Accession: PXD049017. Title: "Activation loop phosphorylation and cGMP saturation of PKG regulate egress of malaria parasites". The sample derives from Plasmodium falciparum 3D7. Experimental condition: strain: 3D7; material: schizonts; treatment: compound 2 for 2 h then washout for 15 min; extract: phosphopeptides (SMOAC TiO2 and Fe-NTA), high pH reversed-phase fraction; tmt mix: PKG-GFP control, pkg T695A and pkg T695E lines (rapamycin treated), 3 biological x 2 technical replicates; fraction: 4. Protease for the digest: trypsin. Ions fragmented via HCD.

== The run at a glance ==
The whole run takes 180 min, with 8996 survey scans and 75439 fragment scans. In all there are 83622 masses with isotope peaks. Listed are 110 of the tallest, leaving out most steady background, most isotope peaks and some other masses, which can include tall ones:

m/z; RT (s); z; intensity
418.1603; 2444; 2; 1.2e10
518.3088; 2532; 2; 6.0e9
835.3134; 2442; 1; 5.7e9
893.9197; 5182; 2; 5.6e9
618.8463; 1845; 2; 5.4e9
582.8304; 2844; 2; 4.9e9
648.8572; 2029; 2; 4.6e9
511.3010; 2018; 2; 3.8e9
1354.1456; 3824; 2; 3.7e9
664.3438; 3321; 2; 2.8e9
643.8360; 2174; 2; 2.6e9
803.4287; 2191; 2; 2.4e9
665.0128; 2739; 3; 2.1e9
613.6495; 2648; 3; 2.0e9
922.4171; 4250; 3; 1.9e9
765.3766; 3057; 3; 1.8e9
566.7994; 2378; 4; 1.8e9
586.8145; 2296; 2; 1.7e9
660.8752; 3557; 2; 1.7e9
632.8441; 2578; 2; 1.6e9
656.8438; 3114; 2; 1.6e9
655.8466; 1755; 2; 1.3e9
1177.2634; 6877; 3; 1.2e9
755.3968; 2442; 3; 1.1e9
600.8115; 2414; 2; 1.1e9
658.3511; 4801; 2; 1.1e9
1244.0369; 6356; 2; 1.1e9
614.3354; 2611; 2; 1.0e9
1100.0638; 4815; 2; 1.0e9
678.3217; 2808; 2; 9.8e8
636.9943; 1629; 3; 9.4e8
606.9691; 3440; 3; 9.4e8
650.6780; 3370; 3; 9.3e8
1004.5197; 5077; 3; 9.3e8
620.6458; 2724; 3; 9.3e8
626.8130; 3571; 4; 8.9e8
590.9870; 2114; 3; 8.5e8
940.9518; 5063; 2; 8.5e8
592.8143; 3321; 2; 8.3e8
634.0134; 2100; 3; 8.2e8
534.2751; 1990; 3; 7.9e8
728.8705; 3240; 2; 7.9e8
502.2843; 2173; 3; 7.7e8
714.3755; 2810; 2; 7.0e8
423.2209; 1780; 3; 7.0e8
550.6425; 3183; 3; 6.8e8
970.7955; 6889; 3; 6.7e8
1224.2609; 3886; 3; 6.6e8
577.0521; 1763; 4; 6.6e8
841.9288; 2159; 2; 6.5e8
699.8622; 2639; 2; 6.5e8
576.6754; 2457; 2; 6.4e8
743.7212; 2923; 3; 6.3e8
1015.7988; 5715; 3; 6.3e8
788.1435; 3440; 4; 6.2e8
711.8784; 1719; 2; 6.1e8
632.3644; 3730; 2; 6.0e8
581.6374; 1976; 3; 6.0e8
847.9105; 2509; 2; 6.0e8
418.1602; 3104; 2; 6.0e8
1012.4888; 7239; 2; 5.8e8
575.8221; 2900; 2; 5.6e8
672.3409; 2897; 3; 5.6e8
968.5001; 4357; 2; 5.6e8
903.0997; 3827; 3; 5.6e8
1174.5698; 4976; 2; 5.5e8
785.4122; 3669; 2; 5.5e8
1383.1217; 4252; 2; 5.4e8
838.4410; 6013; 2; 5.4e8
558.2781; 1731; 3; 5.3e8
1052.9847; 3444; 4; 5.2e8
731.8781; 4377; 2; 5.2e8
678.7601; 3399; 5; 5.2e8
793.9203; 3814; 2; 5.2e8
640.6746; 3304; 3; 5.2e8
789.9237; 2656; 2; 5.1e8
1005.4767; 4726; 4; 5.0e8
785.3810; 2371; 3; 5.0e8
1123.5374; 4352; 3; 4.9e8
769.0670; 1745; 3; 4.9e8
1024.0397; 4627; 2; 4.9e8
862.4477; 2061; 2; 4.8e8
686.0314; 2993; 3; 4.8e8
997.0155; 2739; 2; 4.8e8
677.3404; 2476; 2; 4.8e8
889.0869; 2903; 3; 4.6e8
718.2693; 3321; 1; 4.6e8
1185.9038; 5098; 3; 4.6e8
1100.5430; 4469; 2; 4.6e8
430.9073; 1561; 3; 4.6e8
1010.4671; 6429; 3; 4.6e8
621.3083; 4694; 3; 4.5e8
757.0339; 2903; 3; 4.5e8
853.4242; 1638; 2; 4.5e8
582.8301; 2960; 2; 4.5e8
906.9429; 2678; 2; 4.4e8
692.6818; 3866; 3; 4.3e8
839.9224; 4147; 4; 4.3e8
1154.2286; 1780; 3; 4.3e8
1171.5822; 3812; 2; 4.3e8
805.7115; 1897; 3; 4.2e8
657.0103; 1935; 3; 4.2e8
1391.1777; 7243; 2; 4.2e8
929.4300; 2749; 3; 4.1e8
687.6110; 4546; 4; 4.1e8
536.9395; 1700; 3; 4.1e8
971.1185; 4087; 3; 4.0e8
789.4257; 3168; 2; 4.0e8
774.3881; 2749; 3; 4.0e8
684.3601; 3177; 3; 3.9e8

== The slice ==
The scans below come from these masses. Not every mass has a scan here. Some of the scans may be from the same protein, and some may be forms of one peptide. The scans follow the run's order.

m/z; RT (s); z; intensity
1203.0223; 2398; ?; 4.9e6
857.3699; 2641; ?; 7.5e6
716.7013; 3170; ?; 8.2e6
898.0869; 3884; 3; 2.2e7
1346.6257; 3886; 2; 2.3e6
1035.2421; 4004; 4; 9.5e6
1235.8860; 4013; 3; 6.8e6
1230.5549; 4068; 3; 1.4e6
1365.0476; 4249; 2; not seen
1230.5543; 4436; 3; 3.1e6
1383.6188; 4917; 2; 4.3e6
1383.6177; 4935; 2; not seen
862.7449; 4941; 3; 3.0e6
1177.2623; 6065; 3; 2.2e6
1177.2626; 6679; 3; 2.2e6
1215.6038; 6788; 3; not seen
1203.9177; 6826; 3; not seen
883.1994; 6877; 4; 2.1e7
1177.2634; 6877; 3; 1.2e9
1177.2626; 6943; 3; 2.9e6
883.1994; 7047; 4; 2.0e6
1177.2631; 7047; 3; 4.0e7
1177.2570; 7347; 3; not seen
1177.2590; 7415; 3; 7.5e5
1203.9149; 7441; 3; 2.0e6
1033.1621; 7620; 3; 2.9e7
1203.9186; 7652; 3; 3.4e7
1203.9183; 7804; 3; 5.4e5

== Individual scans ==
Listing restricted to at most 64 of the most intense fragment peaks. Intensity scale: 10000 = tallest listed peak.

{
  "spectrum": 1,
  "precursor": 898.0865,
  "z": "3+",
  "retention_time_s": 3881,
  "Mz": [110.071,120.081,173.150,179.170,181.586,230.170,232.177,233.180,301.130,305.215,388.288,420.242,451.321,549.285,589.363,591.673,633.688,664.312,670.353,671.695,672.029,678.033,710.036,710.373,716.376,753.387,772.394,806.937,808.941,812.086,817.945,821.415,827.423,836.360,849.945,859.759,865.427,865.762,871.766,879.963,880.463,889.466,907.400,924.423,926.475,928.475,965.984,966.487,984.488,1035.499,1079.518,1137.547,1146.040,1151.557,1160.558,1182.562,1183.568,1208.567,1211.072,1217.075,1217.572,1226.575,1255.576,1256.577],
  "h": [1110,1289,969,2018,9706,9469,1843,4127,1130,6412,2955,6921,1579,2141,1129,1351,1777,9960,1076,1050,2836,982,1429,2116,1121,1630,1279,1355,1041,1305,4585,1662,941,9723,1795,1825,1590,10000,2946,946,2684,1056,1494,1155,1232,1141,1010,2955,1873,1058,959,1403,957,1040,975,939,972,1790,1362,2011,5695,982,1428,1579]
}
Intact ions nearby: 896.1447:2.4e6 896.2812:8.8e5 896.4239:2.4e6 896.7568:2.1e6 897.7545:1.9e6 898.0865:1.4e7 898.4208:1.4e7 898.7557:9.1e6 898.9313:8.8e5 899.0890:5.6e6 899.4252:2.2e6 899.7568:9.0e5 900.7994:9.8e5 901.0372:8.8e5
Fragment ions: b1 +[TMTpro]-D at 420.242; b2 +E at 549.285; b3 +D at 664.312; b5 +GD at 836.360; b6 +A at 907.400; b7++ +K[TMTpro] at 670.353; y9-H3PO4 at 1255.576; y11-H3PO4++ at 879.963; y13-H3PO4++ at 965.984; precursor-H3PO4+++ at 865.427; F immonium at 120.081; cleaved tag at 305.215; y9-H3PO4 M+1 at 1256.577
Top candidate: [TMTpro]-DEDGDAK[TMTpro]K[TMTpro]GS[Phospho]DDEGFD
Estimated probability: 0.90
Alternatives: none in contention
Protein: KS1 protein (PF3D7_1441100, Q8IL59)

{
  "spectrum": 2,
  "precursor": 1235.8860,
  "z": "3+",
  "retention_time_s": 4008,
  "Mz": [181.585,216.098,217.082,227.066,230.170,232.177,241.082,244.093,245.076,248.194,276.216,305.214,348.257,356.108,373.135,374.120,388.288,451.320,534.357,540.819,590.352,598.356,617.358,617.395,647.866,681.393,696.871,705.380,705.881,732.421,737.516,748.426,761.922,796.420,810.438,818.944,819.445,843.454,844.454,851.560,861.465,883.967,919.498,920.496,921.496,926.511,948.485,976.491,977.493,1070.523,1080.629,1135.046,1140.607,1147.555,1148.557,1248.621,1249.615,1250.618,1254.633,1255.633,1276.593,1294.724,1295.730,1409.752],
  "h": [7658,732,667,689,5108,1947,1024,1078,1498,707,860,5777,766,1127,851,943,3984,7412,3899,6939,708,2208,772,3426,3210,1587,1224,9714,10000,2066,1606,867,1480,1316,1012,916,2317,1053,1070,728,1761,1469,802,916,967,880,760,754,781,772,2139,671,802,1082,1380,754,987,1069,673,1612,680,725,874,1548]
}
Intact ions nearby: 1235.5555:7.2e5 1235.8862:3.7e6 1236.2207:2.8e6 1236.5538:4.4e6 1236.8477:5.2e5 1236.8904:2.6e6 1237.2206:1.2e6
Fragment ions: y1 +K[TMTpro] at 451.320; y2 +M[Oxidation] at 598.356; b1 +[TMTpro]-K[TMTpro] at 737.516; b2 +N at 851.560; b4 +ND at 1080.629; b4++ at 540.819; b5++ +V at 590.352; b6 +D at 1294.724; b6++ at 647.866; b7 +D at 1409.752; b7++ at 705.380; b8++ +I at 761.922; b9++ +N at 818.944; y2-CH4SO at 534.357; y3-H3PO4 at 681.393; y4-H3PO4 at 796.420; b7-NH3++ at 696.871; b9-NH3++ at 810.438; EED-H2O internal at 356.108; NEE internal at 373.135; EED internal at 374.120; cleaved tag at 305.214; b7++ M+1 at 705.881; b6 M+1 at 1295.730
Top candidate: [TMTpro]-K[TMTpro]NNDVDDINEEEDEEGNDEDT[Phospho]M[Oxidation]K[TMTpro]
Estimated probability: 0.99
Alternatives: none in contention
Protein: KS1 protein (PF3D7_1441100, Q8IL59)

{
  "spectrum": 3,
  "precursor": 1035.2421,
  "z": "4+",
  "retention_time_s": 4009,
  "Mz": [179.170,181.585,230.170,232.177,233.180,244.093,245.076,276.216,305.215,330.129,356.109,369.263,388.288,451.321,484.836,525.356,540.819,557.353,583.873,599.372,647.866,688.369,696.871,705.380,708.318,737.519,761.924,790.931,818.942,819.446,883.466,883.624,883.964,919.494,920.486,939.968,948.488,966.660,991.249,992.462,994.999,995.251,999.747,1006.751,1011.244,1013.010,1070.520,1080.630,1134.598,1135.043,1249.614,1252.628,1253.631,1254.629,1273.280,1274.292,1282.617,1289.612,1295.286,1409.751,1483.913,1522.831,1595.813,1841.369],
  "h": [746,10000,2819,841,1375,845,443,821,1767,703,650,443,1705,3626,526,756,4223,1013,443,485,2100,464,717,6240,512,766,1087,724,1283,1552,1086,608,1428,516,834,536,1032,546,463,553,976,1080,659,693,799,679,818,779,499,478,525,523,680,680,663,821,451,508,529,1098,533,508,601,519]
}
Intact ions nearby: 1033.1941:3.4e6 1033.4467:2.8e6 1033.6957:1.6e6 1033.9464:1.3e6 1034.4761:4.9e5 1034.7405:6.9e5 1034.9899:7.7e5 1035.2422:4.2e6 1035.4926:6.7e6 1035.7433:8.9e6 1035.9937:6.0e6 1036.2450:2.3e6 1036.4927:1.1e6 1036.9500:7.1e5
Against scan 2, this peptide measures about 432.30 Da heavier. The peaks in common include that scan's b4, b4++, b6++, b7, b7++, b8++, b9++ and y1.
Fragment ions: y1 +K[TMTpro] at 451.321; y2 +K[TMTpro] at 883.624; b1 +[TMTpro]-K[TMTpro] at 737.519; b1++ at 369.263; b4 +NND at 1080.630; b4++ at 540.819; b6++ +VD at 647.866; b7 +D at 1409.751; b7++ at 705.380; b8 +I at 1522.831; b8++ at 761.924; b9++ +N at 818.942; b10++ +E at 883.466; y3-CH4SO at 966.660; y4-H3PO4++ at 557.353; b7-NH3++ at 696.871; DVD internal at 330.129; cleaved tag at 305.215; b9++ M+1 at 819.446; b10++ M+1 at 883.964
Top candidate: [TMTpro]-K[TMTpro]NNDVDDINEEEDEEGNDEDT[Phospho]M[Oxidation]K[TMTpro]K[TMTpro]
Estimated probability: 0.90
Alternatives: none in contention
Protein: KS1 protein (PF3D7_1441100, Q8IL59)

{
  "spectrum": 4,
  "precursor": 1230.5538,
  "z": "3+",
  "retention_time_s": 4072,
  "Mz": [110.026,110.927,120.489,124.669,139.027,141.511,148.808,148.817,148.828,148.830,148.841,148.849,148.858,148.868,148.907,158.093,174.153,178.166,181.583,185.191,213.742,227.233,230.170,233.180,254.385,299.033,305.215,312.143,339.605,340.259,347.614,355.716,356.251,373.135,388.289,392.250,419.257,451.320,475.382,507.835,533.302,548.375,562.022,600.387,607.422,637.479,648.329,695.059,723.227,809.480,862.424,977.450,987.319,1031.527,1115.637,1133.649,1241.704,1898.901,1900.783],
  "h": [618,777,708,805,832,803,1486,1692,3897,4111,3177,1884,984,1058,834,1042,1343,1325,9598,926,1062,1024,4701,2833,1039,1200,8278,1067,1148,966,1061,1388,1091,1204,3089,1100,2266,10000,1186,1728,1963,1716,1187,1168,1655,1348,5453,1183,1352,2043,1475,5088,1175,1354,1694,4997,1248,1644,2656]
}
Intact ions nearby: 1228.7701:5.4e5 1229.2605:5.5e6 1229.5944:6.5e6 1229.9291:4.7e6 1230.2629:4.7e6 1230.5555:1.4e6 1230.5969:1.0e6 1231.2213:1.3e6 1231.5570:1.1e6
Fragment ions: y1 +K[TMTpro] at 451.320; y3++ +MK[TMTpro] at 507.835; b1 +[TMTpro]-N at 419.257; b2 +N at 533.302; b3 +D at 648.329; b5 +VD at 862.424; b6 +D at 977.450; NEE internal at 373.135; cleaved tag at 305.215
Top candidate: [TMTpro]-NNDVDDINEEEDEEGNDEDT[Phospho]MK[TMTpro]K[TMTpro]
Estimated probability: 0.90
Alternatives: none in contention
Protein: KS1 protein (PF3D7_1441100, Q8IL59)

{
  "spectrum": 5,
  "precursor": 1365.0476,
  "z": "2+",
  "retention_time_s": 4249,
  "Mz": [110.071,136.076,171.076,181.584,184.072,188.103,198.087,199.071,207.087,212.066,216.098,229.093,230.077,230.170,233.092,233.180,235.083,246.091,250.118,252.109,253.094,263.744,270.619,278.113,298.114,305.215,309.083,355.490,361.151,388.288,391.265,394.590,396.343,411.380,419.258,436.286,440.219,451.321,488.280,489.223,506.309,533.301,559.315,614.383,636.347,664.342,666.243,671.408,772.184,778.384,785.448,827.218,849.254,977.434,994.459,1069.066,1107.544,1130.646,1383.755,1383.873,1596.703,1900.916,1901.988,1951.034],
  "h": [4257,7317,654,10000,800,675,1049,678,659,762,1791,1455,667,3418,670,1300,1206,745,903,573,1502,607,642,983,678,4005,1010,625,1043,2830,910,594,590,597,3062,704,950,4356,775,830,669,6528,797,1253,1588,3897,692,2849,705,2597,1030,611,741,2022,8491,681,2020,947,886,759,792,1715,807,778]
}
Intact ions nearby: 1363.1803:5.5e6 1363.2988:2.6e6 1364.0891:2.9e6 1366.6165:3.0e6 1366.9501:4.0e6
Fragment ions: no ion series assigned
Top candidate: no confident match

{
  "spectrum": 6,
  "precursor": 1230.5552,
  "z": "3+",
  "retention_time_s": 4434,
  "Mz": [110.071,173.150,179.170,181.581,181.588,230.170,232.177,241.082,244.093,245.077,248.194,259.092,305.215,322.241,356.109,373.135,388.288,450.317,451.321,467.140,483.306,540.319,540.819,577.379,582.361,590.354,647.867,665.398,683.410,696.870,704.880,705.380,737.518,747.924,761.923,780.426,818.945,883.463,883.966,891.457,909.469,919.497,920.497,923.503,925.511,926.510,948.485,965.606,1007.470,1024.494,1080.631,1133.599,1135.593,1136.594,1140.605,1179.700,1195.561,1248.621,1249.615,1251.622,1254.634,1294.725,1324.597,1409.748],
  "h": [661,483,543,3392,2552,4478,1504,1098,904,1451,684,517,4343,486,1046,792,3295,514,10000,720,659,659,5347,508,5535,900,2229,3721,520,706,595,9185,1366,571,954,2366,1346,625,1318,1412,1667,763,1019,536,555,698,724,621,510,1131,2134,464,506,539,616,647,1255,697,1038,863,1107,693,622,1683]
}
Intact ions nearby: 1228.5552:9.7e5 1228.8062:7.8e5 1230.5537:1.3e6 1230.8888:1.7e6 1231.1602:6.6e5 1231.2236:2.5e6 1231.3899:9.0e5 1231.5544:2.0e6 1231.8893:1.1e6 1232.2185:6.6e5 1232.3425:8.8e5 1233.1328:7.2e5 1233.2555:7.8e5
Relative to scan 2, this peptide measures about 15.99 Da lighter. Shared peaks include that scan's b5++, b6, b6++, b7, b7++, b8++, b9++ and y1. Moved by the same mass: that scan's y2 to 582.361.
Fragment ions: y1 +K[TMTpro] at 451.321; y2 +M at 582.361; b1 +[TMTpro]-K[TMTpro] at 737.518; b3 +NN at 965.606; b3++ at 483.306; b4 +D at 1080.631; b4++ at 540.819; b5 +V at 1179.700; b5++ at 590.354; b6 +D at 1294.725; b6++ at 647.867; b7 +D at 1409.748; b7++ at 705.380; b8++ +I at 761.923; b9++ +N at 818.945; b10++ +E at 883.463; y3-H3PO4 at 665.398; y4-H3PO4 at 780.426; y5-H3PO4 at 909.469; y6-H3PO4 at 1024.494; y8-H3PO4 at 1195.561; y9-H3PO4 at 1324.597; b7-NH3++ at 696.870; EE-H2O internal at 241.082; NE internal at 244.093; ED internal at 245.077; EE internal at 259.092; NEE internal at 373.135; cleaved tag at 305.215; b10++ M+1 at 883.966
Top candidate: [TMTpro]-K[TMTpro]NNDVDDINEEEDEEGNDEDT[Phospho]MK[TMTpro]
Estimated probability: 0.99
Alternatives: none in contention
Protein: KS1 protein (PF3D7_1441100, Q8IL59)

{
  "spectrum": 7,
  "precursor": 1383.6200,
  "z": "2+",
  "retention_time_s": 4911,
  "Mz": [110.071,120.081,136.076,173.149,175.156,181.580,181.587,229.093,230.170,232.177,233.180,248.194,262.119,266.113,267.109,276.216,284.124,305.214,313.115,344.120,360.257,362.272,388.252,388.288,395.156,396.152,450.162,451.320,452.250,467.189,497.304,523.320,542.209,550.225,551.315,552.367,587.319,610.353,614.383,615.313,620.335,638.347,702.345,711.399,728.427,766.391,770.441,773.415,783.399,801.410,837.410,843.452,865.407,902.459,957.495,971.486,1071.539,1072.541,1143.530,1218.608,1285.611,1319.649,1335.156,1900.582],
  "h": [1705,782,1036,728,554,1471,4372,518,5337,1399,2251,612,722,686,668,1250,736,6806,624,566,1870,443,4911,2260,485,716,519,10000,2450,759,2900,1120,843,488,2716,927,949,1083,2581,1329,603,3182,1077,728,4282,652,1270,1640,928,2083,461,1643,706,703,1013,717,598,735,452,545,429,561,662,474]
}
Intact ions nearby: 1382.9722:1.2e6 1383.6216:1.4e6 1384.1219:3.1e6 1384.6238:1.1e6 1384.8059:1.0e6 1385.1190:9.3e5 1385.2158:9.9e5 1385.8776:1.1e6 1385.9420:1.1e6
Fragment ions: y1 +K[TMTpro] at 451.320; y2 +Y at 614.383; y3 +N at 728.427; y4 +D at 843.452; y5 +N at 957.495; y6 +N at 1071.539; y7 +F at 1218.608; y8 +T at 1319.649; b1 +[TMTpro]-M[Oxidation] at 452.250; b2 +Y at 615.313; b3 +S at 702.345; b4 +Y at 865.407; y3-NH3 at 711.399; b2-CH4SO at 551.315; b3-CH4SO at 638.347; b4-CH4SO at 801.410; a2 at 587.319; a4 at 837.410; NND internal at 344.120; F immonium at 120.081; Y immonium at 136.076; cleaved tag at 305.214; y6 M+1 at 1072.541
Top candidate: [TMTpro]-M[Oxidation]YSYT[Phospho]SNEATFNNDNYK[TMTpro]
Estimated probability: 0.50
Alternatives: [TMTpro]-M[Oxidation]YSYTS[Phospho]NEATFNNDNYK[TMTpro] 0.45
Protein: Syntaxin, Qa-SNARE family (PF3D7_1332000, Q8IE08)

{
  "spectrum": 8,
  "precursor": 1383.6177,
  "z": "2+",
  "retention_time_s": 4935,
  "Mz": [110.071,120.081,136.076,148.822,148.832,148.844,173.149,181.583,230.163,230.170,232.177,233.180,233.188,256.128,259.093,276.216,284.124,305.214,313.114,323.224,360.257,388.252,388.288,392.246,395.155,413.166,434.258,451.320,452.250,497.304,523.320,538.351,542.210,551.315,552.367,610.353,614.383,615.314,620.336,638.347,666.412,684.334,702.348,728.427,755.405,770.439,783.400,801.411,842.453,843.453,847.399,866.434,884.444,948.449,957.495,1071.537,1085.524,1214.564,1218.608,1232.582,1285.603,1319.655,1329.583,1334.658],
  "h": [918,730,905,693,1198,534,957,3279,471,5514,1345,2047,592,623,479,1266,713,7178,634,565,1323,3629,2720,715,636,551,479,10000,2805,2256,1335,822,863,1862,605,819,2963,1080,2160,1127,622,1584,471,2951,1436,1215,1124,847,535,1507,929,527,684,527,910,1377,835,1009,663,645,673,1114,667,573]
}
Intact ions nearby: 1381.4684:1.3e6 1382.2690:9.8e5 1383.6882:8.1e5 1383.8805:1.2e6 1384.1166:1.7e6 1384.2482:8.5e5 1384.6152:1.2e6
Fragment ions: y1 +K[TMTpro] at 451.320; y2 +Y at 614.383; y3 +N at 728.427; y4 +D at 843.453; y5 +N at 957.495; y6 +N at 1071.537; y7 +F at 1218.608; y8 +T at 1319.655; b1 +[TMTpro]-M[Oxidation] at 452.250; b2 +Y at 615.314; b2-CH4SO at 551.315; b3-H3PO4 at 684.334; b4-H3PO4 at 847.399; b5-H3PO4 at 948.449; F immonium at 120.081; Y immonium at 136.076; cleaved tag at 305.214
Top candidate: [TMTpro]-M[Oxidation]YS[Phospho]YTSNEATFNNDNYK[TMTpro]
Estimated probability: 0.55
Alternatives: [TMTpro]-M[Oxidation]YSYT[Phospho]SNEATFNNDNYK[TMTpro] 0.25; [TMTpro]-M[Oxidation]YSYTS[Phospho]NEATFNNDNYK[TMTpro] 0.15
Protein: Syntaxin, Qa-SNARE family (PF3D7_1332000, Q8IE08)

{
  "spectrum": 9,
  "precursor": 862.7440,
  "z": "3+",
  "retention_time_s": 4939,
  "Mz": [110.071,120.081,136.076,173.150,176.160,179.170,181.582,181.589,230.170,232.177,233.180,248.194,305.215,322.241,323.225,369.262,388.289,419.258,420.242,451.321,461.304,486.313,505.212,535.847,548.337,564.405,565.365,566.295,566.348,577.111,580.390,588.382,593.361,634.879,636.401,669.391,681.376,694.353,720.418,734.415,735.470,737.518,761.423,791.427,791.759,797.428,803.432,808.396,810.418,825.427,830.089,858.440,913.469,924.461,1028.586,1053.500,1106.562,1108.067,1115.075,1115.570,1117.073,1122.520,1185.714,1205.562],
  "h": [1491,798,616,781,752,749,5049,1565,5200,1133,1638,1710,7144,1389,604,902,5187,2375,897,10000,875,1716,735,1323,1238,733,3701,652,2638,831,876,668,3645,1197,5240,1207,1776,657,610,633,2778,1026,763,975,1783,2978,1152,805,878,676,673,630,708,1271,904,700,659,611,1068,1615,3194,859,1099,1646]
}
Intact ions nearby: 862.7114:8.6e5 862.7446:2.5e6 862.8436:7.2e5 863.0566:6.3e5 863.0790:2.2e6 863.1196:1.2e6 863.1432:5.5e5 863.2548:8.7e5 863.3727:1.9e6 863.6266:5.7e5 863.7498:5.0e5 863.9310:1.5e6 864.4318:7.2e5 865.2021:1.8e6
Fragment ions: y1 +K[TMTpro] at 451.321; y2 +D at 566.348; y3 +D at 681.376; y4 +E at 810.418; y5 +N at 924.461; y6 +E at 1053.500; b1 +[TMTpro]-K[TMTpro] at 737.518; b1++ at 369.262; b3++ +FS at 486.313; b4++ +V at 535.847; b5 +D at 1185.714; b5++ at 593.361; y2-H2O at 548.337; y7-H3PO4 at 1122.520; b6-H3PO4++ at 634.879; precursor-H3PO4+++ at 830.089; F immonium at 120.081; cleaved tag at 305.215
Top candidate: [TMTpro]-K[TMTpro]FSVDT[Phospho]S[Phospho]ENEDDK[TMTpro]
Estimated probability: 0.99
Alternatives: none in contention
Protein: KS1 protein (PF3D7_1441100, Q8IL59)

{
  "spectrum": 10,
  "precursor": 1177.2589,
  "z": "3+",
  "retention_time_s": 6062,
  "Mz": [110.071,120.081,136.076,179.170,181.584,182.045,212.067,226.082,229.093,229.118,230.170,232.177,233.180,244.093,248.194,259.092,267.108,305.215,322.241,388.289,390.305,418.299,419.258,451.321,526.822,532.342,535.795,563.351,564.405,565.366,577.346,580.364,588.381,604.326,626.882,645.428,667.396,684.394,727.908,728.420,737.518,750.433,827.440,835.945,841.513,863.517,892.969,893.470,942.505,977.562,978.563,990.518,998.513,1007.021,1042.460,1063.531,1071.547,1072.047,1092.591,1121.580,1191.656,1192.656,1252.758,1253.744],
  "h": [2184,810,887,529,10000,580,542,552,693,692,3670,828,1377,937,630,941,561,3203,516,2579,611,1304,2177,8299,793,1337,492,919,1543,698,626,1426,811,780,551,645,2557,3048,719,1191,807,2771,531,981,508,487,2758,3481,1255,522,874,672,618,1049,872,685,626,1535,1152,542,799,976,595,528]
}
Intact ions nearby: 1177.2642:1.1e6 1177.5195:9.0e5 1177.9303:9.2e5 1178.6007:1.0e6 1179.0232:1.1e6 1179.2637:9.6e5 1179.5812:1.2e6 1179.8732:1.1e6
Fragment ions: y1 +K[TMTpro] at 451.321; y2 +E at 580.364; y3 +S at 667.396; b1 +[TMTpro]-K[TMTpro] at 737.518; b4++ +NSN at 526.822; b5++ +T at 577.346; b6 +V at 1252.758; b6++ at 626.882; b7++ +D at 684.394; b8++ +S at 727.908; b10++ +SE at 835.945; b11++ +N at 892.969; b12++ +V at 942.505; b13++ +E at 1007.021; b14++ +E at 1071.547; y4-H3PO4 at 750.433; y5-H3PO4 at 863.517; y6-H3PO4 at 977.562; y7-H3PO4 at 1092.591; y8-H3PO4 at 1191.656; b10-NH3++ at 827.440; b13-NH3++ at 998.513; cleaved tag at 305.215; b11++ M+1 at 893.470; b14++ M+1 at 1072.047; y8-H3PO4 M+1 at 1192.656
Top candidate: [TMTpro]-K[TMTpro]NSNTVDSSENVEEVVDNLT[Phospho]SEK[TMTpro]
Estimated probability: 0.95
Alternatives: none in contention
Protein: KS1 protein (PF3D7_1441100, Q8IL59)

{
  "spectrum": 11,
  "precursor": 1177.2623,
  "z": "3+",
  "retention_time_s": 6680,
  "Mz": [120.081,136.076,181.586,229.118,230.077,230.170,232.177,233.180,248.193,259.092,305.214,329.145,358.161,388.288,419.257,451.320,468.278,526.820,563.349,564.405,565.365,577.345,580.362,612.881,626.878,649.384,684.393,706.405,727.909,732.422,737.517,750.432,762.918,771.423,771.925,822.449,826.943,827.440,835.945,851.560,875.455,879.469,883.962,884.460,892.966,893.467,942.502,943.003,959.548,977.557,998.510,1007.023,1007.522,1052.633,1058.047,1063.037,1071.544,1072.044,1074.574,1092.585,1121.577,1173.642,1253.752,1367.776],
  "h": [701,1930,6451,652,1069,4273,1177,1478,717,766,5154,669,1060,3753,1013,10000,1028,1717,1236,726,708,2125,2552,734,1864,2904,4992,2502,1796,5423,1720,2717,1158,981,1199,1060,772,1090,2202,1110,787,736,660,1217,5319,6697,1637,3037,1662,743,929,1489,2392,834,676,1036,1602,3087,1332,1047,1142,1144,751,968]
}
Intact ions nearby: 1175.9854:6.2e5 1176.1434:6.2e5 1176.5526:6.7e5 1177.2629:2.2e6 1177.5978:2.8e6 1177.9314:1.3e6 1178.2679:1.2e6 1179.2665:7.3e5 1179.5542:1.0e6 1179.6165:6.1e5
Same precursor as scan 10, but 10 min later. A modification may sit on another residue here, which would move the fragments between the two sites. Recurring here: scan 10's b8++, b10++, b11++, b12++, b13++, b14++, y1 and y2.
Fragment ions: y1 +K[TMTpro] at 451.320; y2 +E at 580.362; b1 +[TMTpro]-K[TMTpro] at 737.517; b2 +N at 851.560; b4 +SN at 1052.633; b4++ at 526.820; b5++ +T at 577.345; b6++ +V at 626.878; b7 +D at 1367.776; b7++ at 684.393; b8++ +S at 727.909; b9++ +S at 771.423; b10++ +E at 835.945; b11++ +N at 892.966; b12++ +V at 942.502; b13++ +E at 1007.023; b14++ +E at 1071.544; y3-H3PO4 at 649.384; y4-H3PO4 at 750.432; y6-H3PO4 at 977.557; y7-H3PO4 at 1092.585; b9-NH3++ at 762.918; b10-H2O++ at 826.943; b10-NH3++ at 827.440; b11-H2O++ at 883.962; b11-NH3++ at 884.460; b13-NH3++ at 998.510; b14-NH3++ at 1063.037; VE internal at 229.118; DN internal at 230.077; EE internal at 259.092; VDN internal at 329.145; VEE internal at 358.161; cleaved tag at 305.214; b9++ M+1 at 771.925; b11++ M+1 at 893.467; b12++ M+1 at 943.003; b13++ M+1 at 1007.522; b14++ M+1 at 1072.044
Top candidate: [TMTpro]-K[TMTpro]NSNTVDSSENVEEVVDNLTS[Phospho]EK[TMTpro]
Estimated probability: 0.95
Alternatives: none in contention
Protein: KS1 protein (PF3D7_1441100, Q8IL59)

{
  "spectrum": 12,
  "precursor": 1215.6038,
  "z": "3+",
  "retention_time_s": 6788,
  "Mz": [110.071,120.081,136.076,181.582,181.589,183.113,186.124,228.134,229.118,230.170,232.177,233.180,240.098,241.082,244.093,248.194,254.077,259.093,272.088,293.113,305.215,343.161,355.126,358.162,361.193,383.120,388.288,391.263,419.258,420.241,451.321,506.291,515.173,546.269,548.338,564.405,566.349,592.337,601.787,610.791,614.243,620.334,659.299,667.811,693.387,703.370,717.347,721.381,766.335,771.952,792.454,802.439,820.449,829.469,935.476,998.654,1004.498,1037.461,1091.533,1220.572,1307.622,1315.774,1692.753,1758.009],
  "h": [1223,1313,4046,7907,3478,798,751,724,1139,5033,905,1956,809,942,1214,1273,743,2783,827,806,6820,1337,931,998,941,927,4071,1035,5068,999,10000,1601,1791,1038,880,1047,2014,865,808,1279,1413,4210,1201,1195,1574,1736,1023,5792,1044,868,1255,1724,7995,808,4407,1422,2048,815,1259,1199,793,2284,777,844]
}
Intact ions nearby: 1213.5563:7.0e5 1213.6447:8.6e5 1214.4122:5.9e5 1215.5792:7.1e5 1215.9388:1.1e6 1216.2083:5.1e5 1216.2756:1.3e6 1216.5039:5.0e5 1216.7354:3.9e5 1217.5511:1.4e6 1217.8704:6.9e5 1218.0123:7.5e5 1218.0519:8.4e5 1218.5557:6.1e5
Fragment ions: y1 +K[TMTpro] at 451.321; y2 +N[Deamidated] at 566.349; y3 +K[TMTpro] at 998.654; y6 +TSE at 1315.774; y8++ +NL at 771.952; y9++ +D at 829.469; b1 +[TMTpro]-N at 419.258; b2 +S at 506.291; b3 +N at 620.334; b4 +T at 721.381; b5 +V at 820.449; b6 +D at 935.476; y2-H2O at 548.338; b4-H2O at 703.370; b5-H2O at 802.439; b7-H2O at 1004.498; b8-H3PO4 at 1091.533; b9-H3PO4 at 1220.572; a1 at 391.263; a3 at 592.337; a4 at 693.387; a5 at 792.454; NL internal at 228.134; VE internal at 229.118; EE-H2O internal at 241.082; EN internal at 244.093; EE internal at 259.093; ENV internal at 343.161; VEE internal at 358.162; cleaved tag at 305.215
Top candidate: [TMTpro]-NSNTVDSS[Phospho]ENVEEVVDNLTSEK[TMTpro]N[Deamidated]K[TMTpro]
Estimated probability: 0.90
Alternatives: none in contention
Protein: KS1 protein (PF3D7_1441100, Q8IL59)

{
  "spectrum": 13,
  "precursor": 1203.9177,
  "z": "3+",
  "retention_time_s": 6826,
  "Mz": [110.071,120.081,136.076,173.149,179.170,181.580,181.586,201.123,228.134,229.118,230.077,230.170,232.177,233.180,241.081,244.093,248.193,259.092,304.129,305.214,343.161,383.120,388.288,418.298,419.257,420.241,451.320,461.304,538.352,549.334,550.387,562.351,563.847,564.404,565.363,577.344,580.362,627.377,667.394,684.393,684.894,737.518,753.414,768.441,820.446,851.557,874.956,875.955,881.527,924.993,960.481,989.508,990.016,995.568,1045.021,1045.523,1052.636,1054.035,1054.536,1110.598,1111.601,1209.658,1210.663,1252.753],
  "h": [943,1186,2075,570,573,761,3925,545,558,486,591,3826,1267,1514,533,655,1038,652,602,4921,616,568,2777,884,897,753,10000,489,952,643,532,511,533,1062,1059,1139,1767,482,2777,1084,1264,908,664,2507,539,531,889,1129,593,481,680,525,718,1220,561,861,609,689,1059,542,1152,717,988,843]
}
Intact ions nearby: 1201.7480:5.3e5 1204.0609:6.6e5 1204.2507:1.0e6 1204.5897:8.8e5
Against scan 11, the neutral mass is about 79.97 Da heavier. Recurring here: that scan's b1, b2, b4, b5++, b7++, y1 and y2.
Fragment ions: y1 +K[TMTpro] at 451.320; y2 +E at 580.362; y3 +S at 667.394; y4 +T at 768.441; y5 +L at 881.527; y6 +N at 995.568; y7 +D at 1110.598; y8 +V at 1209.658; b1 +[TMTpro]-K[TMTpro] at 737.518; b2 +N at 851.557; b4 +SN at 1052.636; b5++ +T at 577.344; b6 +V at 1252.753; b7++ +D at 684.393; y2-H2O at 562.351; y15-H3PO4++ at 989.508; ENV internal at 343.161; cleaved tag at 305.214; b7++ M+1 at 684.894; y15-H3PO4++ M+1 at 990.016; y8 M+1 at 1210.663
Top candidate: [TMTpro]-K[TMTpro]NSNTVDS[Phospho]S[Phospho]ENVEEVVDNLTSEK[TMTpro]
Estimated probability: 0.99
Alternatives: none in contention
Protein: KS1 protein (PF3D7_1441100, Q8IL59)

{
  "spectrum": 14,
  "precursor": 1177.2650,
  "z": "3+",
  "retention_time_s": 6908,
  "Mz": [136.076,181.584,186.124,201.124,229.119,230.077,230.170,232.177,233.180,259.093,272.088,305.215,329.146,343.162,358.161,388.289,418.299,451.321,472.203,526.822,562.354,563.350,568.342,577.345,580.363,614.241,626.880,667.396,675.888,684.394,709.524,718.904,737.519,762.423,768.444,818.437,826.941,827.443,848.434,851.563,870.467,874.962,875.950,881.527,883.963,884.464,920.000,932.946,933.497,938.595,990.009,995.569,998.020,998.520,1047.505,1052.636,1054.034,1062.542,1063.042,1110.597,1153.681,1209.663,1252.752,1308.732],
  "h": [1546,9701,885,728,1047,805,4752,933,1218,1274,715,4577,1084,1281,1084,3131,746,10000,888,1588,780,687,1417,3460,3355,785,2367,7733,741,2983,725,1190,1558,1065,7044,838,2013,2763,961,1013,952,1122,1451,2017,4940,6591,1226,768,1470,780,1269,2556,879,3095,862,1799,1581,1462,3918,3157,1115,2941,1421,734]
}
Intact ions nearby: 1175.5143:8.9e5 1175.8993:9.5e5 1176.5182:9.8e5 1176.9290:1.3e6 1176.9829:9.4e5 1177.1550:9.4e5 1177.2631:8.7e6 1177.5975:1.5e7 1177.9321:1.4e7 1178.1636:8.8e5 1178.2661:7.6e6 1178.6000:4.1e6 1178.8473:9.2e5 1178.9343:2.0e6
Same precursor as scan 11, but 4 min later. A modification may sit on another residue here, which would move the fragments between the two sites. Shared peaks include that scan's b2, b4, b4++, b5++, b6++, b7++, y1 and y2.
Fragment ions: y1 +K[TMTpro] at 451.321; y2 +E at 580.363; y3 +S at 667.396; y4 +T at 768.444; y5 +L at 881.527; y6 +N at 995.569; y7 +D at 1110.597; y8 +V at 1209.663; y9 +V at 1308.732; b1 +[TMTpro]-K[TMTpro] at 737.519; b2 +N at 851.563; b3 +S at 938.595; b4 +N at 1052.636; b4++ at 526.822; b5 +T at 1153.681; b5++ at 577.345; b6 +V at 1252.752; b6++ at 626.880; b7++ +D at 684.394; b11++ at 932.946; y2-H2O at 562.354; b5-H2O++ at 568.342; b8-H3PO4++ at 718.904; b9-H3PO4++ at 762.423; b10-H3PO4++ at 826.941; b11-H3PO4++ at 883.963; b12-H3PO4++ at 933.497; b13-H3PO4++ at 998.020; b14-H3PO4++ at 1062.542; a1 at 709.524; TV internal at 201.124; VE internal at 229.119; DN internal at 230.077; EE internal at 259.093; VDN internal at 329.146; ENV internal at 343.162; VEE internal at 358.161; ENVE internal at 472.203; cleaved tag at 305.215; b10-H3PO4++ M+1 at 827.443; b11-H3PO4++ M+1 at 884.464
Top candidate: [TMTpro]-K[TMTpro]NSNTVDS[Phospho]SENVEEVVDNLTSEK[TMTpro]
Estimated probability: 0.90
Alternatives: [TMTpro]-K[TMTpro]NSNTVDSS[Phospho]ENVEEVVDNLTSEK[TMTpro] 0.10
Protein: KS1 protein (PF3D7_1441100, Q8IL59)

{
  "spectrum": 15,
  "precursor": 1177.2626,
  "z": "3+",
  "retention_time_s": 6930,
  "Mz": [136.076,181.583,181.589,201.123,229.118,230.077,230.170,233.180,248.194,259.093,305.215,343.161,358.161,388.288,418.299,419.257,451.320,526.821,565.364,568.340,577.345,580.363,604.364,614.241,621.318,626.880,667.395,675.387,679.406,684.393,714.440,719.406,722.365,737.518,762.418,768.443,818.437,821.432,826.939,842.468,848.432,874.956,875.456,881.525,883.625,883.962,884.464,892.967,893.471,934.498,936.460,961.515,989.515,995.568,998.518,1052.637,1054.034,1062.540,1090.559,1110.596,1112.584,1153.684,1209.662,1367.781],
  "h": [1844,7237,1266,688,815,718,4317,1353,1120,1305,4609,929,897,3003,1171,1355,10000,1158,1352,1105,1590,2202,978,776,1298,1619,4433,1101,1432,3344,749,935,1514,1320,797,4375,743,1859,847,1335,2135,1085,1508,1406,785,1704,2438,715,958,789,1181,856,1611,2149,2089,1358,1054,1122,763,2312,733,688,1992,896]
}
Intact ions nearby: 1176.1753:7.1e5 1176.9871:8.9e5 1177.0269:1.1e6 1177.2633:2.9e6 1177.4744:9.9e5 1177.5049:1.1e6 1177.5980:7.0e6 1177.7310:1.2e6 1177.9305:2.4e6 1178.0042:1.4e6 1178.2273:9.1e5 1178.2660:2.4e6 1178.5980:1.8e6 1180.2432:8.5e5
The same precursor as scan 11, but 4 min later. A modification may sit on another residue here, which would move the fragments between the two sites. The peaks in common include scan 11's b4, b4++, b5++, b6++, b7, b7++, y1 and y2.
Fragment ions: y1 +K[TMTpro] at 451.320; y2 +E at 580.363; y3 +S at 667.395; y4 +T at 768.443; y5 +L at 881.525; y6 +N at 995.568; y7 +D at 1110.596; y8 +V at 1209.662; b1 +[TMTpro]-K[TMTpro] at 737.518; b4 +NSN at 1052.637; b4++ at 526.821; b5 +T at 1153.684; b5++ at 577.345; b6++ +V at 626.880; b7 +D at 1367.781; b7++ at 684.393; b5-H2O++ at 568.340; b7-H2O++ at 675.387; b9-H3PO4++ at 762.418; b10-H3PO4++ at 826.939; b11-H3PO4++ at 883.962; b14-H3PO4++ at 1062.540; TV internal at 201.123; VE internal at 229.118; DN internal at 230.077; EE internal at 259.093; ENV internal at 343.161; VEE internal at 358.161; cleaved tag at 305.215; b11-H3PO4++ M+1 at 884.464
Top candidate: [TMTpro]-K[TMTpro]NSNTVDSS[Phospho]ENVEEVVDNLTSEK[TMTpro]
Estimated probability: 0.55
Alternatives: [TMTpro]-K[TMTpro]NSNTVDS[Phospho]SENVEEVVDNLTSEK[TMTpro] 0.40
Protein: KS1 protein (PF3D7_1441100, Q8IL59)

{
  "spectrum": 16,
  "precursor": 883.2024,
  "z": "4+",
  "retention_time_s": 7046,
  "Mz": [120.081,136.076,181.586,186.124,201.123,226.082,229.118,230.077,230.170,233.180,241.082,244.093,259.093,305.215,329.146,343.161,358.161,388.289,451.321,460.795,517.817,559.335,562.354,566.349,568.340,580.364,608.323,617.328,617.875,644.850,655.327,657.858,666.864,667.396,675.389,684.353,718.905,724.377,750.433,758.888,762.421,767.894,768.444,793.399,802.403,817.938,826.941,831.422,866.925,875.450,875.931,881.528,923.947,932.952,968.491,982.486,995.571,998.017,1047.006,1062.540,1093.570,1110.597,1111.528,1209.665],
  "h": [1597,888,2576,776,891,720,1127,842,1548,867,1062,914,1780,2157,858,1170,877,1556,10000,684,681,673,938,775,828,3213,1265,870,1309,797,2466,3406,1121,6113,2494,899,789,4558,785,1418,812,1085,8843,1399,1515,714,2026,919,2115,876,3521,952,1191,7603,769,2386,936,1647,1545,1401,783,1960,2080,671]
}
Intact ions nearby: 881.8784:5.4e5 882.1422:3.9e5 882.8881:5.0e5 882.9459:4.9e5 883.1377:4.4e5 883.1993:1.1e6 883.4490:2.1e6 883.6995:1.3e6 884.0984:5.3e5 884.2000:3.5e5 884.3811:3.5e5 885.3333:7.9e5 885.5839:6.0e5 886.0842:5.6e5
The same neutral mass as scan 14, in a different charge state, but 2 min later. A modification may sit on another residue here, which would move the fragments between the two sites. The peaks in common include that scan's y1, y2, y3, y4, y5, y6, y7 and y8.
Fragment ions: y1 +K[TMTpro] at 451.321; y2 +E at 580.364; y3 +S at 667.396; y4 +T at 768.444; y5 +L at 881.528; y6 +N at 995.571; y7 +D at 1110.597; y8 +V at 1209.665; b5++ at 617.328; b6++ +V at 666.864; b7++ +D at 724.377; b8++ +S at 767.894; b10++ +SE at 875.931; b11++ +N at 932.952; b12++ +V at 982.486; b13++ +E at 1047.006; b14++ +E at 1111.528; y2-H2O at 562.354; y4-H2O at 750.433; y7-NH3 at 1093.570; b3-H3PO4++ at 460.795; b4-H3PO4++ at 517.817; b5-H3PO4++ at 568.340; b5-H2O++ at 608.323; b6-H3PO4++ at 617.875; b6-H2O++ at 657.858; b7-H3PO4++ at 675.389; b8-H3PO4++ at 718.905; b8-H2O++ at 758.888; b9-H3PO4++ at 762.421; b9-H2O++ at 802.403; b10-H3PO4++ at 826.941; b10-H2O++ at 866.925; b11-H2O++ at 923.947; b13-H3PO4++ at 998.017; b14-H3PO4++ at 1062.540; TV internal at 201.123; EN-H2O internal at 226.082; VE internal at 229.118; DN internal at 230.077; EE-H2O internal at 241.082; EN internal at 244.093; EE internal at 259.093; VDN internal at 329.146; ENV internal at 343.161; VEE internal at 358.161; cleaved tag at 305.215
Top candidate: [TMTpro]-K[TMTpro]NS[Phospho]NTVDSSENVEEVVDNLTSEK[TMTpro]
Estimated probability: 0.99
Alternatives: none in contention
Protein: KS1 protein (PF3D7_1441100, Q8IL59)

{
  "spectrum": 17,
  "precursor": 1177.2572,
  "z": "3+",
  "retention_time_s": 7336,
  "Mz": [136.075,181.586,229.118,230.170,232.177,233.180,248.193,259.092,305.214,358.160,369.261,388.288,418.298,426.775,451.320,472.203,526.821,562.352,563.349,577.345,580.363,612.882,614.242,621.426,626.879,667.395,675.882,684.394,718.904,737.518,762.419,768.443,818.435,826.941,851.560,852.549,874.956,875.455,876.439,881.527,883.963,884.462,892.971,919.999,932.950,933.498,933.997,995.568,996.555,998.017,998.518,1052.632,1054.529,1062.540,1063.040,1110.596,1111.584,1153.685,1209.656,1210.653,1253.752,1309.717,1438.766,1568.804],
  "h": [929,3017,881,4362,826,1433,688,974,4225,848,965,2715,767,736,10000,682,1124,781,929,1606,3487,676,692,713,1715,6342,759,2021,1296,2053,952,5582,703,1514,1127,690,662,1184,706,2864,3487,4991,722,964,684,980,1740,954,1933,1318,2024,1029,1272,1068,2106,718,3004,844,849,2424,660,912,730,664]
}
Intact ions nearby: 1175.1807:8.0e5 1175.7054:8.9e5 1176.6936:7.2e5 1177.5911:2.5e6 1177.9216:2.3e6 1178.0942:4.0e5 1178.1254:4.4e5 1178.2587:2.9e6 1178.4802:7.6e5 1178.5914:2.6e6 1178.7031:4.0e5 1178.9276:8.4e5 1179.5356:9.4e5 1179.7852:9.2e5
The same precursor as scan 10, but 21 min later. A modification may sit on another residue here, which would move the fragments between the two sites. Recurring here: scan 10's b1, b4++, b5++, b6++, b7++, y1, y2 and y3.
Fragment ions: y1 +K[TMTpro] at 451.320; y2 +E at 580.363; y3 +S at 667.395; y4 +T at 768.443; y5 +L at 881.527; y6 +N at 995.568; y7 +D at 1110.596; y8 +V at 1209.656; b1 +[TMTpro]-K[TMTpro] at 737.518; b1++ at 369.261; b2 +N at 851.560; b4 +SN at 1052.632; b4++ at 526.821; b5 +T at 1153.685; b5++ at 577.345; b6++ +V at 626.879; b7++ +D at 684.394; b11++ at 932.950; y2-H2O at 562.352; b7-NH3++ at 675.882; b8-H3PO4++ at 718.904; b9-H3PO4++ at 762.419; b10-H3PO4++ at 826.941; b11-H3PO4++ at 883.963; b12-H3PO4++ at 933.498; b13-H3PO4++ at 998.017; b14-H3PO4++ at 1062.540; VE internal at 229.118; EE internal at 259.092; VEE internal at 358.160; ENVE internal at 472.203; cleaved tag at 305.214; b11-H3PO4++ M+1 at 884.462; b12-H3PO4++ M+1 at 933.997; b13-H3PO4++ M+1 at 998.518; b14-H3PO4++ M+1 at 1063.040
Top candidate: [TMTpro]-K[TMTpro]NSNTVDS[Phospho]SENVEEVVDNLTSEK[TMTpro]
Estimated probability: 0.90
Alternatives: [TMTpro]-K[TMTpro]NSNTVDSS[Phospho]ENVEEVVDNLTSEK[TMTpro] 0.05
Protein: KS1 protein (PF3D7_1441100, Q8IL59)

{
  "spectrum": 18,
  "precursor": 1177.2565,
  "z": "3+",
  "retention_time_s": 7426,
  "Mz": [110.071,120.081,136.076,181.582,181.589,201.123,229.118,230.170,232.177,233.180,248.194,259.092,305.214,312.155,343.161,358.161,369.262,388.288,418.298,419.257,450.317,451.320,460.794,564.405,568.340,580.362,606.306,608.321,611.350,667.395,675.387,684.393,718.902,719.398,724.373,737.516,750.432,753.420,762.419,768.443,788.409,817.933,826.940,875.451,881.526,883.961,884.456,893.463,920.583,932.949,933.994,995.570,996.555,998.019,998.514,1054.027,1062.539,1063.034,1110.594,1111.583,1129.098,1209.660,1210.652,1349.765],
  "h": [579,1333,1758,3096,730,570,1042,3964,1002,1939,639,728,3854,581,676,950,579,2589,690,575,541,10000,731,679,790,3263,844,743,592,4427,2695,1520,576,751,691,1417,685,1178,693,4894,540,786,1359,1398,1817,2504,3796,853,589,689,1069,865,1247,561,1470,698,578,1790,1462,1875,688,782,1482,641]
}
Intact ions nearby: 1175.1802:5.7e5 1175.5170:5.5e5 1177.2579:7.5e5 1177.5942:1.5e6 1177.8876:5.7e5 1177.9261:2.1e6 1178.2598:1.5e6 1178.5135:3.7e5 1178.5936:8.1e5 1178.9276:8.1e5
Same precursor as scan 17, but 2 min later. A modification may sit on another residue here, which would move the fragments between the two sites. The peaks in common include scan 17's y1, y2, y3, y4, y5, y6, y7 and y8.
Fragment ions: y1 +K[TMTpro] at 451.320; y2 +E at 580.362; y3 +S at 667.395; y4 +T at 768.443; y5 +L at 881.526; y6 +N at 995.570; y7 +D at 1110.594; y8 +V at 1209.660; y10++ +EV at 719.398; y15++ at 998.514; b1 +[TMTpro]-K[TMTpro] at 737.516; b1++ at 369.262; b7++ at 724.373; b11++ at 932.949; y4-H2O at 750.432; b3-H3PO4 at 920.583; b3-H3PO4++ at 460.794; b5-H3PO4++ at 568.340; b5-H2O++ at 608.321; b7-H3PO4 at 1349.765; b7-H3PO4++ at 675.387; b8-H3PO4++ at 718.902; b9-H3PO4++ at 762.419; b10-H3PO4++ at 826.940; b11-H3PO4++ at 883.961; b13-H3PO4++ at 998.019; b14-H3PO4++ at 1062.539; TV internal at 201.123; VE internal at 229.118; EE internal at 259.092; ENV internal at 343.161; VEE internal at 358.161; cleaved tag at 305.214; b11-H3PO4++ M+1 at 884.456
Top candidate: [TMTpro]-K[TMTpro]NS[Phospho]NTVDSSENVEEVVDNLTSEK[TMTpro]
Estimated probability: 0.85
Alternatives: none in contention
Protein: KS1 protein (PF3D7_1441100, Q8IL59)

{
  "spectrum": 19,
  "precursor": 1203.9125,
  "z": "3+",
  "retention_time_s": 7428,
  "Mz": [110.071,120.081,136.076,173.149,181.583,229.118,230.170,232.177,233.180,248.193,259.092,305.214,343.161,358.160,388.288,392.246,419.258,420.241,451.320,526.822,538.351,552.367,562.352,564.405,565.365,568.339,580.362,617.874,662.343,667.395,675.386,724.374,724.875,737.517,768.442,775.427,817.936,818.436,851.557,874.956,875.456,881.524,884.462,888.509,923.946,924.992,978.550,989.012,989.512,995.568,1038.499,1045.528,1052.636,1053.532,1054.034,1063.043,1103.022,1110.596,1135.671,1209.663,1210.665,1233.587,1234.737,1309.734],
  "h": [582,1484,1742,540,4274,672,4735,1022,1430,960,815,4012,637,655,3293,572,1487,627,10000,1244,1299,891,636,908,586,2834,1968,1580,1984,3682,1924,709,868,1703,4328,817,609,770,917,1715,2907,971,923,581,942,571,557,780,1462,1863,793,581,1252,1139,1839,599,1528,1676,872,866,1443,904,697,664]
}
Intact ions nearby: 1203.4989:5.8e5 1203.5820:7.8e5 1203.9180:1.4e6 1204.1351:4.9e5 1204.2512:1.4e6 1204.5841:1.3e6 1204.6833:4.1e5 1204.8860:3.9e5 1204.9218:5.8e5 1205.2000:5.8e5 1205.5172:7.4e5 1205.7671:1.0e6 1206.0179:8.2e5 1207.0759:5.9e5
The same precursor as scan 13, but 10 min later. A modification may sit on another residue here, which would move the fragments between the two sites. Recurring here: scan 13's y1, y2, y3, y4, y5, y6, y7 and y8.
Fragment ions: y1 +K[TMTpro] at 451.320; y2 +E at 580.362; y3 +S at 667.395; y4 +T at 768.442; y5 +L at 881.524; y6 +N at 995.568; y7 +D at 1110.596; y8 +V at 1209.663; b1 +[TMTpro]-K[TMTpro] at 737.517; b2 +N at 851.557; b4 +SN at 1052.636; b4++ at 526.822; b7++ +T[Phospho]VD at 724.374; y2-H2O at 562.352; y6-NH3 at 978.550; b5-H3PO4 at 1135.671; b5-H3PO4++ at 568.339; b6-H3PO4 at 1234.737; b6-H3PO4++ at 617.874; b7-H3PO4++ at 675.386; b11-H3PO4++ at 923.946; VE internal at 229.118; EE internal at 259.092; ENV internal at 343.161; VEE internal at 358.160; cleaved tag at 305.214; b7++ M+1 at 724.875
Top candidate: [TMTpro]-K[TMTpro]NSNT[Phospho]VDSS[Phospho]ENVEEVVDNLTSEK[TMTpro]
Estimated probability: 0.50
Alternatives: [TMTpro]-K[TMTpro]NSNT[Phospho]VDS[Phospho]SENVEEVVDNLTSEK[TMTpro] 0.45
Protein: KS1 protein (PF3D7_1441100, Q8IL59)

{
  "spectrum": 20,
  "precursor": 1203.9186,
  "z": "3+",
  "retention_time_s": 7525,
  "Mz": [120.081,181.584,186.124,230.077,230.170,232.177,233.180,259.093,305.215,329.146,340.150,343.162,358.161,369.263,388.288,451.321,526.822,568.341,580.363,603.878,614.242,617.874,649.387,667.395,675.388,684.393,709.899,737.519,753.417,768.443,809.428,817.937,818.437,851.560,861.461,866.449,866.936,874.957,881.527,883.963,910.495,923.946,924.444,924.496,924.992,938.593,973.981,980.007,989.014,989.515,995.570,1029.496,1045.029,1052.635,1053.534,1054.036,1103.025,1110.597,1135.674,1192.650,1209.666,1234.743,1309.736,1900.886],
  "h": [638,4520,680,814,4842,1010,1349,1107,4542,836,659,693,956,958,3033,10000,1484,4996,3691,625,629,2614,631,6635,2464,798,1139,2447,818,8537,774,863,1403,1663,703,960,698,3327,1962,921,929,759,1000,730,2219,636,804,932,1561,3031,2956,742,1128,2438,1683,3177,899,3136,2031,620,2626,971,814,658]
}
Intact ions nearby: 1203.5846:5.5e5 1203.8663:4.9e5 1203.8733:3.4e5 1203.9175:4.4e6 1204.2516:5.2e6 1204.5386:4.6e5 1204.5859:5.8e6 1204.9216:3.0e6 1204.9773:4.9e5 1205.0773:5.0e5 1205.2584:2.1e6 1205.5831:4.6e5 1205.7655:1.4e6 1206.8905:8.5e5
Same precursor as scan 13, but 12 min later. A modification may sit on another residue here, which would move the fragments between the two sites. Shared peaks include scan 13's y1, y2, y3, y4, y5, y6, y7 and y8.
Fragment ions: y1 +K[TMTpro] at 451.321; y2 +E at 580.363; y3 +S at 667.395; y4 +T at 768.443; y5 +L at 881.527; y6 +N at 995.570; y7 +D at 1110.597; y8 +V at 1209.666; b1 +[TMTpro]-K[TMTpro] at 737.519; b1++ at 369.263; b2 +N at 851.560; b3 +S at 938.593; b4 +N at 1052.635; b4++ at 526.822; y3-H2O at 649.387; y8-NH3 at 1192.650; b5-H3PO4 at 1135.674; b5-H3PO4++ at 568.341; b6-H3PO4 at 1234.743; b6-H3PO4++ at 617.874; b7-H3PO4++ at 675.388; b11-H3PO4++ at 923.946; DN internal at 230.077; EE internal at 259.093; VDN internal at 329.146; VEE-H2O internal at 340.150; ENV internal at 343.162; VEE internal at 358.161; cleaved tag at 305.215; b11-H3PO4++ M+1 at 924.444
Top candidate: [TMTpro]-K[TMTpro]NSNT[Phospho]VDS[Phospho]SENVEEVVDNLTSEK[TMTpro]
Estimated probability: 0.50
Alternatives: [TMTpro]-K[TMTpro]NSNT[Phospho]VDSS[Phospho]ENVEEVVDNLTSEK[TMTpro] 0.45
Protein: KS1 protein (PF3D7_1441100, Q8IL59)

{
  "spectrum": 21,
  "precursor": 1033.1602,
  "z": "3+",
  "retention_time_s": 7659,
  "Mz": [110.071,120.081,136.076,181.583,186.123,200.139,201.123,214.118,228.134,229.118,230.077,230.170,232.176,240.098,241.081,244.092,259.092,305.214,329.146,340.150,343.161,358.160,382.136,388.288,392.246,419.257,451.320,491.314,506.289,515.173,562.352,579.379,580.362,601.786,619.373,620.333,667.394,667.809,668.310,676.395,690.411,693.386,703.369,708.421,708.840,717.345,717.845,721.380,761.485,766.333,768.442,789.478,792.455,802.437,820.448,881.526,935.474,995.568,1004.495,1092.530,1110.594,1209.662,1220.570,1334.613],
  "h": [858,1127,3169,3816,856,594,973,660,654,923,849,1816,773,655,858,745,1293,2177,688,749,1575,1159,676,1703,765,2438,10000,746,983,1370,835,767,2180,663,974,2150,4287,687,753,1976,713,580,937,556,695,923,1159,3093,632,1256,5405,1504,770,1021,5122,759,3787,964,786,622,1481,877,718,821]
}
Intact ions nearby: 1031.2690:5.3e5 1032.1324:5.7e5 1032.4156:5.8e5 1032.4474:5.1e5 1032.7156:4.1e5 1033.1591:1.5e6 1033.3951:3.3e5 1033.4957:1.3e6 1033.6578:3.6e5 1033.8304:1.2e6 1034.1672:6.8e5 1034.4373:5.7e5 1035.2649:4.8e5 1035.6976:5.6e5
Relative to scan 18, this peptide measures about 432.29 Da lighter. Shared peaks include scan 18's y1, y2, y3, y4, y5, y6, y7 and y8.
Fragment ions: y1 +K[TMTpro] at 451.320; y2 +E at 580.362; y3 +S at 667.394; y4 +T at 768.442; y5 +L at 881.526; y6 +N at 995.568; y7 +D at 1110.594; y8 +V at 1209.662; b1 +[TMTpro]-N at 419.257; b2 +S at 506.289; b3 +N at 620.333; b4 +T at 721.380; b5 +V at 820.448; b6 +D at 935.474; y2-H2O at 562.352; b4-H2O at 703.369; b5-H2O at 802.437; b7-H3PO4 at 1004.495; b9-H3PO4 at 1220.570; b10-H3PO4 at 1334.613; a4 at 693.386; a5 at 792.455; NV-CO internal at 186.123; NL-CO internal at 200.139; TV internal at 201.123; NV internal at 214.118; NL internal at 228.134; VE internal at 229.118; DN internal at 230.077; EE-H2O internal at 241.081; EN internal at 244.092; EE internal at 259.092; VDN internal at 329.146; VEE-H2O internal at 340.150; ENV internal at 343.161; VEE internal at 358.160; cleaved tag at 305.214
Top candidate: [TMTpro]-NSNTVDS[Phospho]SENVEEVVDNLTSEK[TMTpro]
Estimated probability: 0.60
Alternatives: [TMTpro]-NSNTVDSS[Phospho]ENVEEVVDNLTSEK[TMTpro] 0.40
Protein: KS1 protein (PF3D7_1441100, Q8IL59)

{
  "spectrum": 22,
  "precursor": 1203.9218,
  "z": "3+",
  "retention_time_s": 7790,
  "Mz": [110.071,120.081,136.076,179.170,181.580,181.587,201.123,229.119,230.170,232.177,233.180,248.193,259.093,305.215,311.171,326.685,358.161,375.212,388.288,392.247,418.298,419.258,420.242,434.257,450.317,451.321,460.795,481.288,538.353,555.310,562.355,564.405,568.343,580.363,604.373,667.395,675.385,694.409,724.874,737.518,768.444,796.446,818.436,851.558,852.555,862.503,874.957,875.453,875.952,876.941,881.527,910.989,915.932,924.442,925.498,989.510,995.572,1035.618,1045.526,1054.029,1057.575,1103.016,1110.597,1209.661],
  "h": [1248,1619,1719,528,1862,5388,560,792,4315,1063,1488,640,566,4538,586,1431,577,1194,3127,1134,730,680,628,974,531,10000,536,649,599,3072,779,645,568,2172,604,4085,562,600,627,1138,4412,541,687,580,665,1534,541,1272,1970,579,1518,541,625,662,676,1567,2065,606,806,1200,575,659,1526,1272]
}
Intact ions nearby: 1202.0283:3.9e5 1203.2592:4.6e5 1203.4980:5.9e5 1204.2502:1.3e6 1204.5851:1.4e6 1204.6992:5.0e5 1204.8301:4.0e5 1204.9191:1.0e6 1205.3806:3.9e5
Fragment ions: y1 +K[TMTpro] at 451.321; y2 +E at 580.363; y3 +S at 667.395; y4 +T at 768.444; y5 +L at 881.527; y6 +N at 995.572; y7 +D at 1110.597; y8 +V at 1209.661; b1 +[TMTpro]-K[TMTpro] at 737.518; b2 +N at 851.558; y2-H2O at 562.355; y15-H2O++ at 989.510; b3-H3PO4++ at 460.795; b5-H3PO4++ at 568.343; b7-H3PO4++ at 675.385; VEE internal at 358.161; cleaved tag at 305.215
Top candidate: [TMTpro]-K[TMTpro]NS[Phospho]NTVDS[Phospho]SENVEEVVDNLTSEK[TMTpro]
Estimated probability: 0.45
Alternatives: [TMTpro]-K[TMTpro]NS[Phospho]NTVDSS[Phospho]ENVEEVVDNLTSEK[TMTpro] 0.45
Protein: KS1 protein (PF3D7_1441100, Q8IL59)

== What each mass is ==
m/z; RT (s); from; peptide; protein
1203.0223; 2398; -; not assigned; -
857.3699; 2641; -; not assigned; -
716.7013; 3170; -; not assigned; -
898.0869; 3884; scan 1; [TMTpro]-DEDGDAK[TMTpro]K[TMTpro]GS[Phospho]DDEGFD; KS1 protein (Q8IL59)
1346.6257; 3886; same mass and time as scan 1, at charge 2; [TMTpro]-DEDGDAK[TMTpro]K[TMTpro]GS[Phospho]DDEGFD; KS1 protein (Q8IL59)
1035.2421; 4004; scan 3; [TMTpro]-K[TMTpro]NNDVDDINEEEDEEGNDEDT[Phospho]M[Oxidation]K[TMTpro]K[TMTpro]; KS1 protein (Q8IL59)
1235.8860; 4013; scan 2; [TMTpro]-K[TMTpro]NNDVDDINEEEDEEGNDEDT[Phospho]M[Oxidation]K[TMTpro]; KS1 protein (Q8IL59)
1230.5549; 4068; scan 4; [TMTpro]-NNDVDDINEEEDEEGNDEDT[Phospho]MK[TMTpro]K[TMTpro]; KS1 protein (Q8IL59)
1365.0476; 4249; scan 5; not assigned; -
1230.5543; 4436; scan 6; [TMTpro]-K[TMTpro]NNDVDDINEEEDEEGNDEDT[Phospho]MK[TMTpro]; KS1 protein (Q8IL59)
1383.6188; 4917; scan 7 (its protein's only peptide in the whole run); [TMTpro]-M[Oxidation]YSYT[Phospho]SNEATFNNDNYK[TMTpro] (site uncertain); Syntaxin, Qa-SNARE family (Q8IE08) (rests on one peptide)
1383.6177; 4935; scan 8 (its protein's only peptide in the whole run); [TMTpro]-M[Oxidation]YS[Phospho]YTSNEATFNNDNYK[TMTpro] (site uncertain); Syntaxin, Qa-SNARE family (Q8IE08) (rests on one peptide)
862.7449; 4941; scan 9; [TMTpro]-K[TMTpro]FSVDT[Phospho]S[Phospho]ENEDDK[TMTpro]; KS1 protein (Q8IL59)
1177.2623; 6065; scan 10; [TMTpro]-K[TMTpro]NSNTVDSSENVEEVVDNLT[Phospho]SEK[TMTpro]; KS1 protein (Q8IL59)
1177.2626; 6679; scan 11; [TMTpro]-K[TMTpro]NSNTVDSSENVEEVVDNLTS[Phospho]EK[TMTpro]; KS1 protein (Q8IL59)
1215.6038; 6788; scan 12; [TMTpro]-NSNTVDSS[Phospho]ENVEEVVDNLTSEK[TMTpro]N[Deamidated]K[TMTpro]; KS1 protein (Q8IL59)
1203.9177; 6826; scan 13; [TMTpro]-K[TMTpro]NSNTVDS[Phospho]S[Phospho]ENVEEVVDNLTSEK[TMTpro]; KS1 protein (Q8IL59)
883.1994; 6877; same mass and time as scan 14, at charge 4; [TMTpro]-K[TMTpro]NSNTVDS[Phospho]SENVEEVVDNLTSEK[TMTpro] (site uncertain); KS1 protein (Q8IL59)
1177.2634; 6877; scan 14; [TMTpro]-K[TMTpro]NSNTVDS[Phospho]SENVEEVVDNLTSEK[TMTpro] (site uncertain); KS1 protein (Q8IL59)
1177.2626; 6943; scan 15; [TMTpro]-K[TMTpro]NSNTVDSS[Phospho]ENVEEVVDNLTSEK[TMTpro] (site uncertain); KS1 protein (Q8IL59)
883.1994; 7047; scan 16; [TMTpro]-K[TMTpro]NS[Phospho]NTVDSSENVEEVVDNLTSEK[TMTpro]; KS1 protein (Q8IL59)
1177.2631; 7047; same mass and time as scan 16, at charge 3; [TMTpro]-K[TMTpro]NS[Phospho]NTVDSSENVEEVVDNLTSEK[TMTpro]; KS1 protein (Q8IL59)
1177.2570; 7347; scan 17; [TMTpro]-K[TMTpro]NSNTVDS[Phospho]SENVEEVVDNLTSEK[TMTpro] (site uncertain); KS1 protein (Q8IL59)
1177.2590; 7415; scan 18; [TMTpro]-K[TMTpro]NS[Phospho]NTVDSSENVEEVVDNLTSEK[TMTpro]; KS1 protein (Q8IL59)
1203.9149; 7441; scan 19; [TMTpro]-K[TMTpro]NSNT[Phospho]VDSS[Phospho]ENVEEVVDNLTSEK[TMTpro] (site uncertain); KS1 protein (Q8IL59)
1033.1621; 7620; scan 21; [TMTpro]-NSNTVDS[Phospho]SENVEEVVDNLTSEK[TMTpro] (site uncertain); KS1 protein (Q8IL59)
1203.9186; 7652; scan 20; [TMTpro]-K[TMTpro]NSNT[Phospho]VDS[Phospho]SENVEEVVDNLTSEK[TMTpro] (site uncertain); KS1 protein (Q8IL59)
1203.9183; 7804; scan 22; [TMTpro]-K[TMTpro]NS[Phospho]NTVDS[Phospho]SENVEEVVDNLTSEK[TMTpro] (site uncertain); KS1 protein (Q8IL59)

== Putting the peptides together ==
- Scans 1, 2, 3, 4, 6, 9, 10, 11, 12, 13, 14, 15, 16, 17, 18, 19, 20, 21 and 22: 8 peptides of KS1 protein (PF3D7_1441100, Q8IL59). These scans cover residues 5-29, 43-78 and 212-227 of its 227 residues.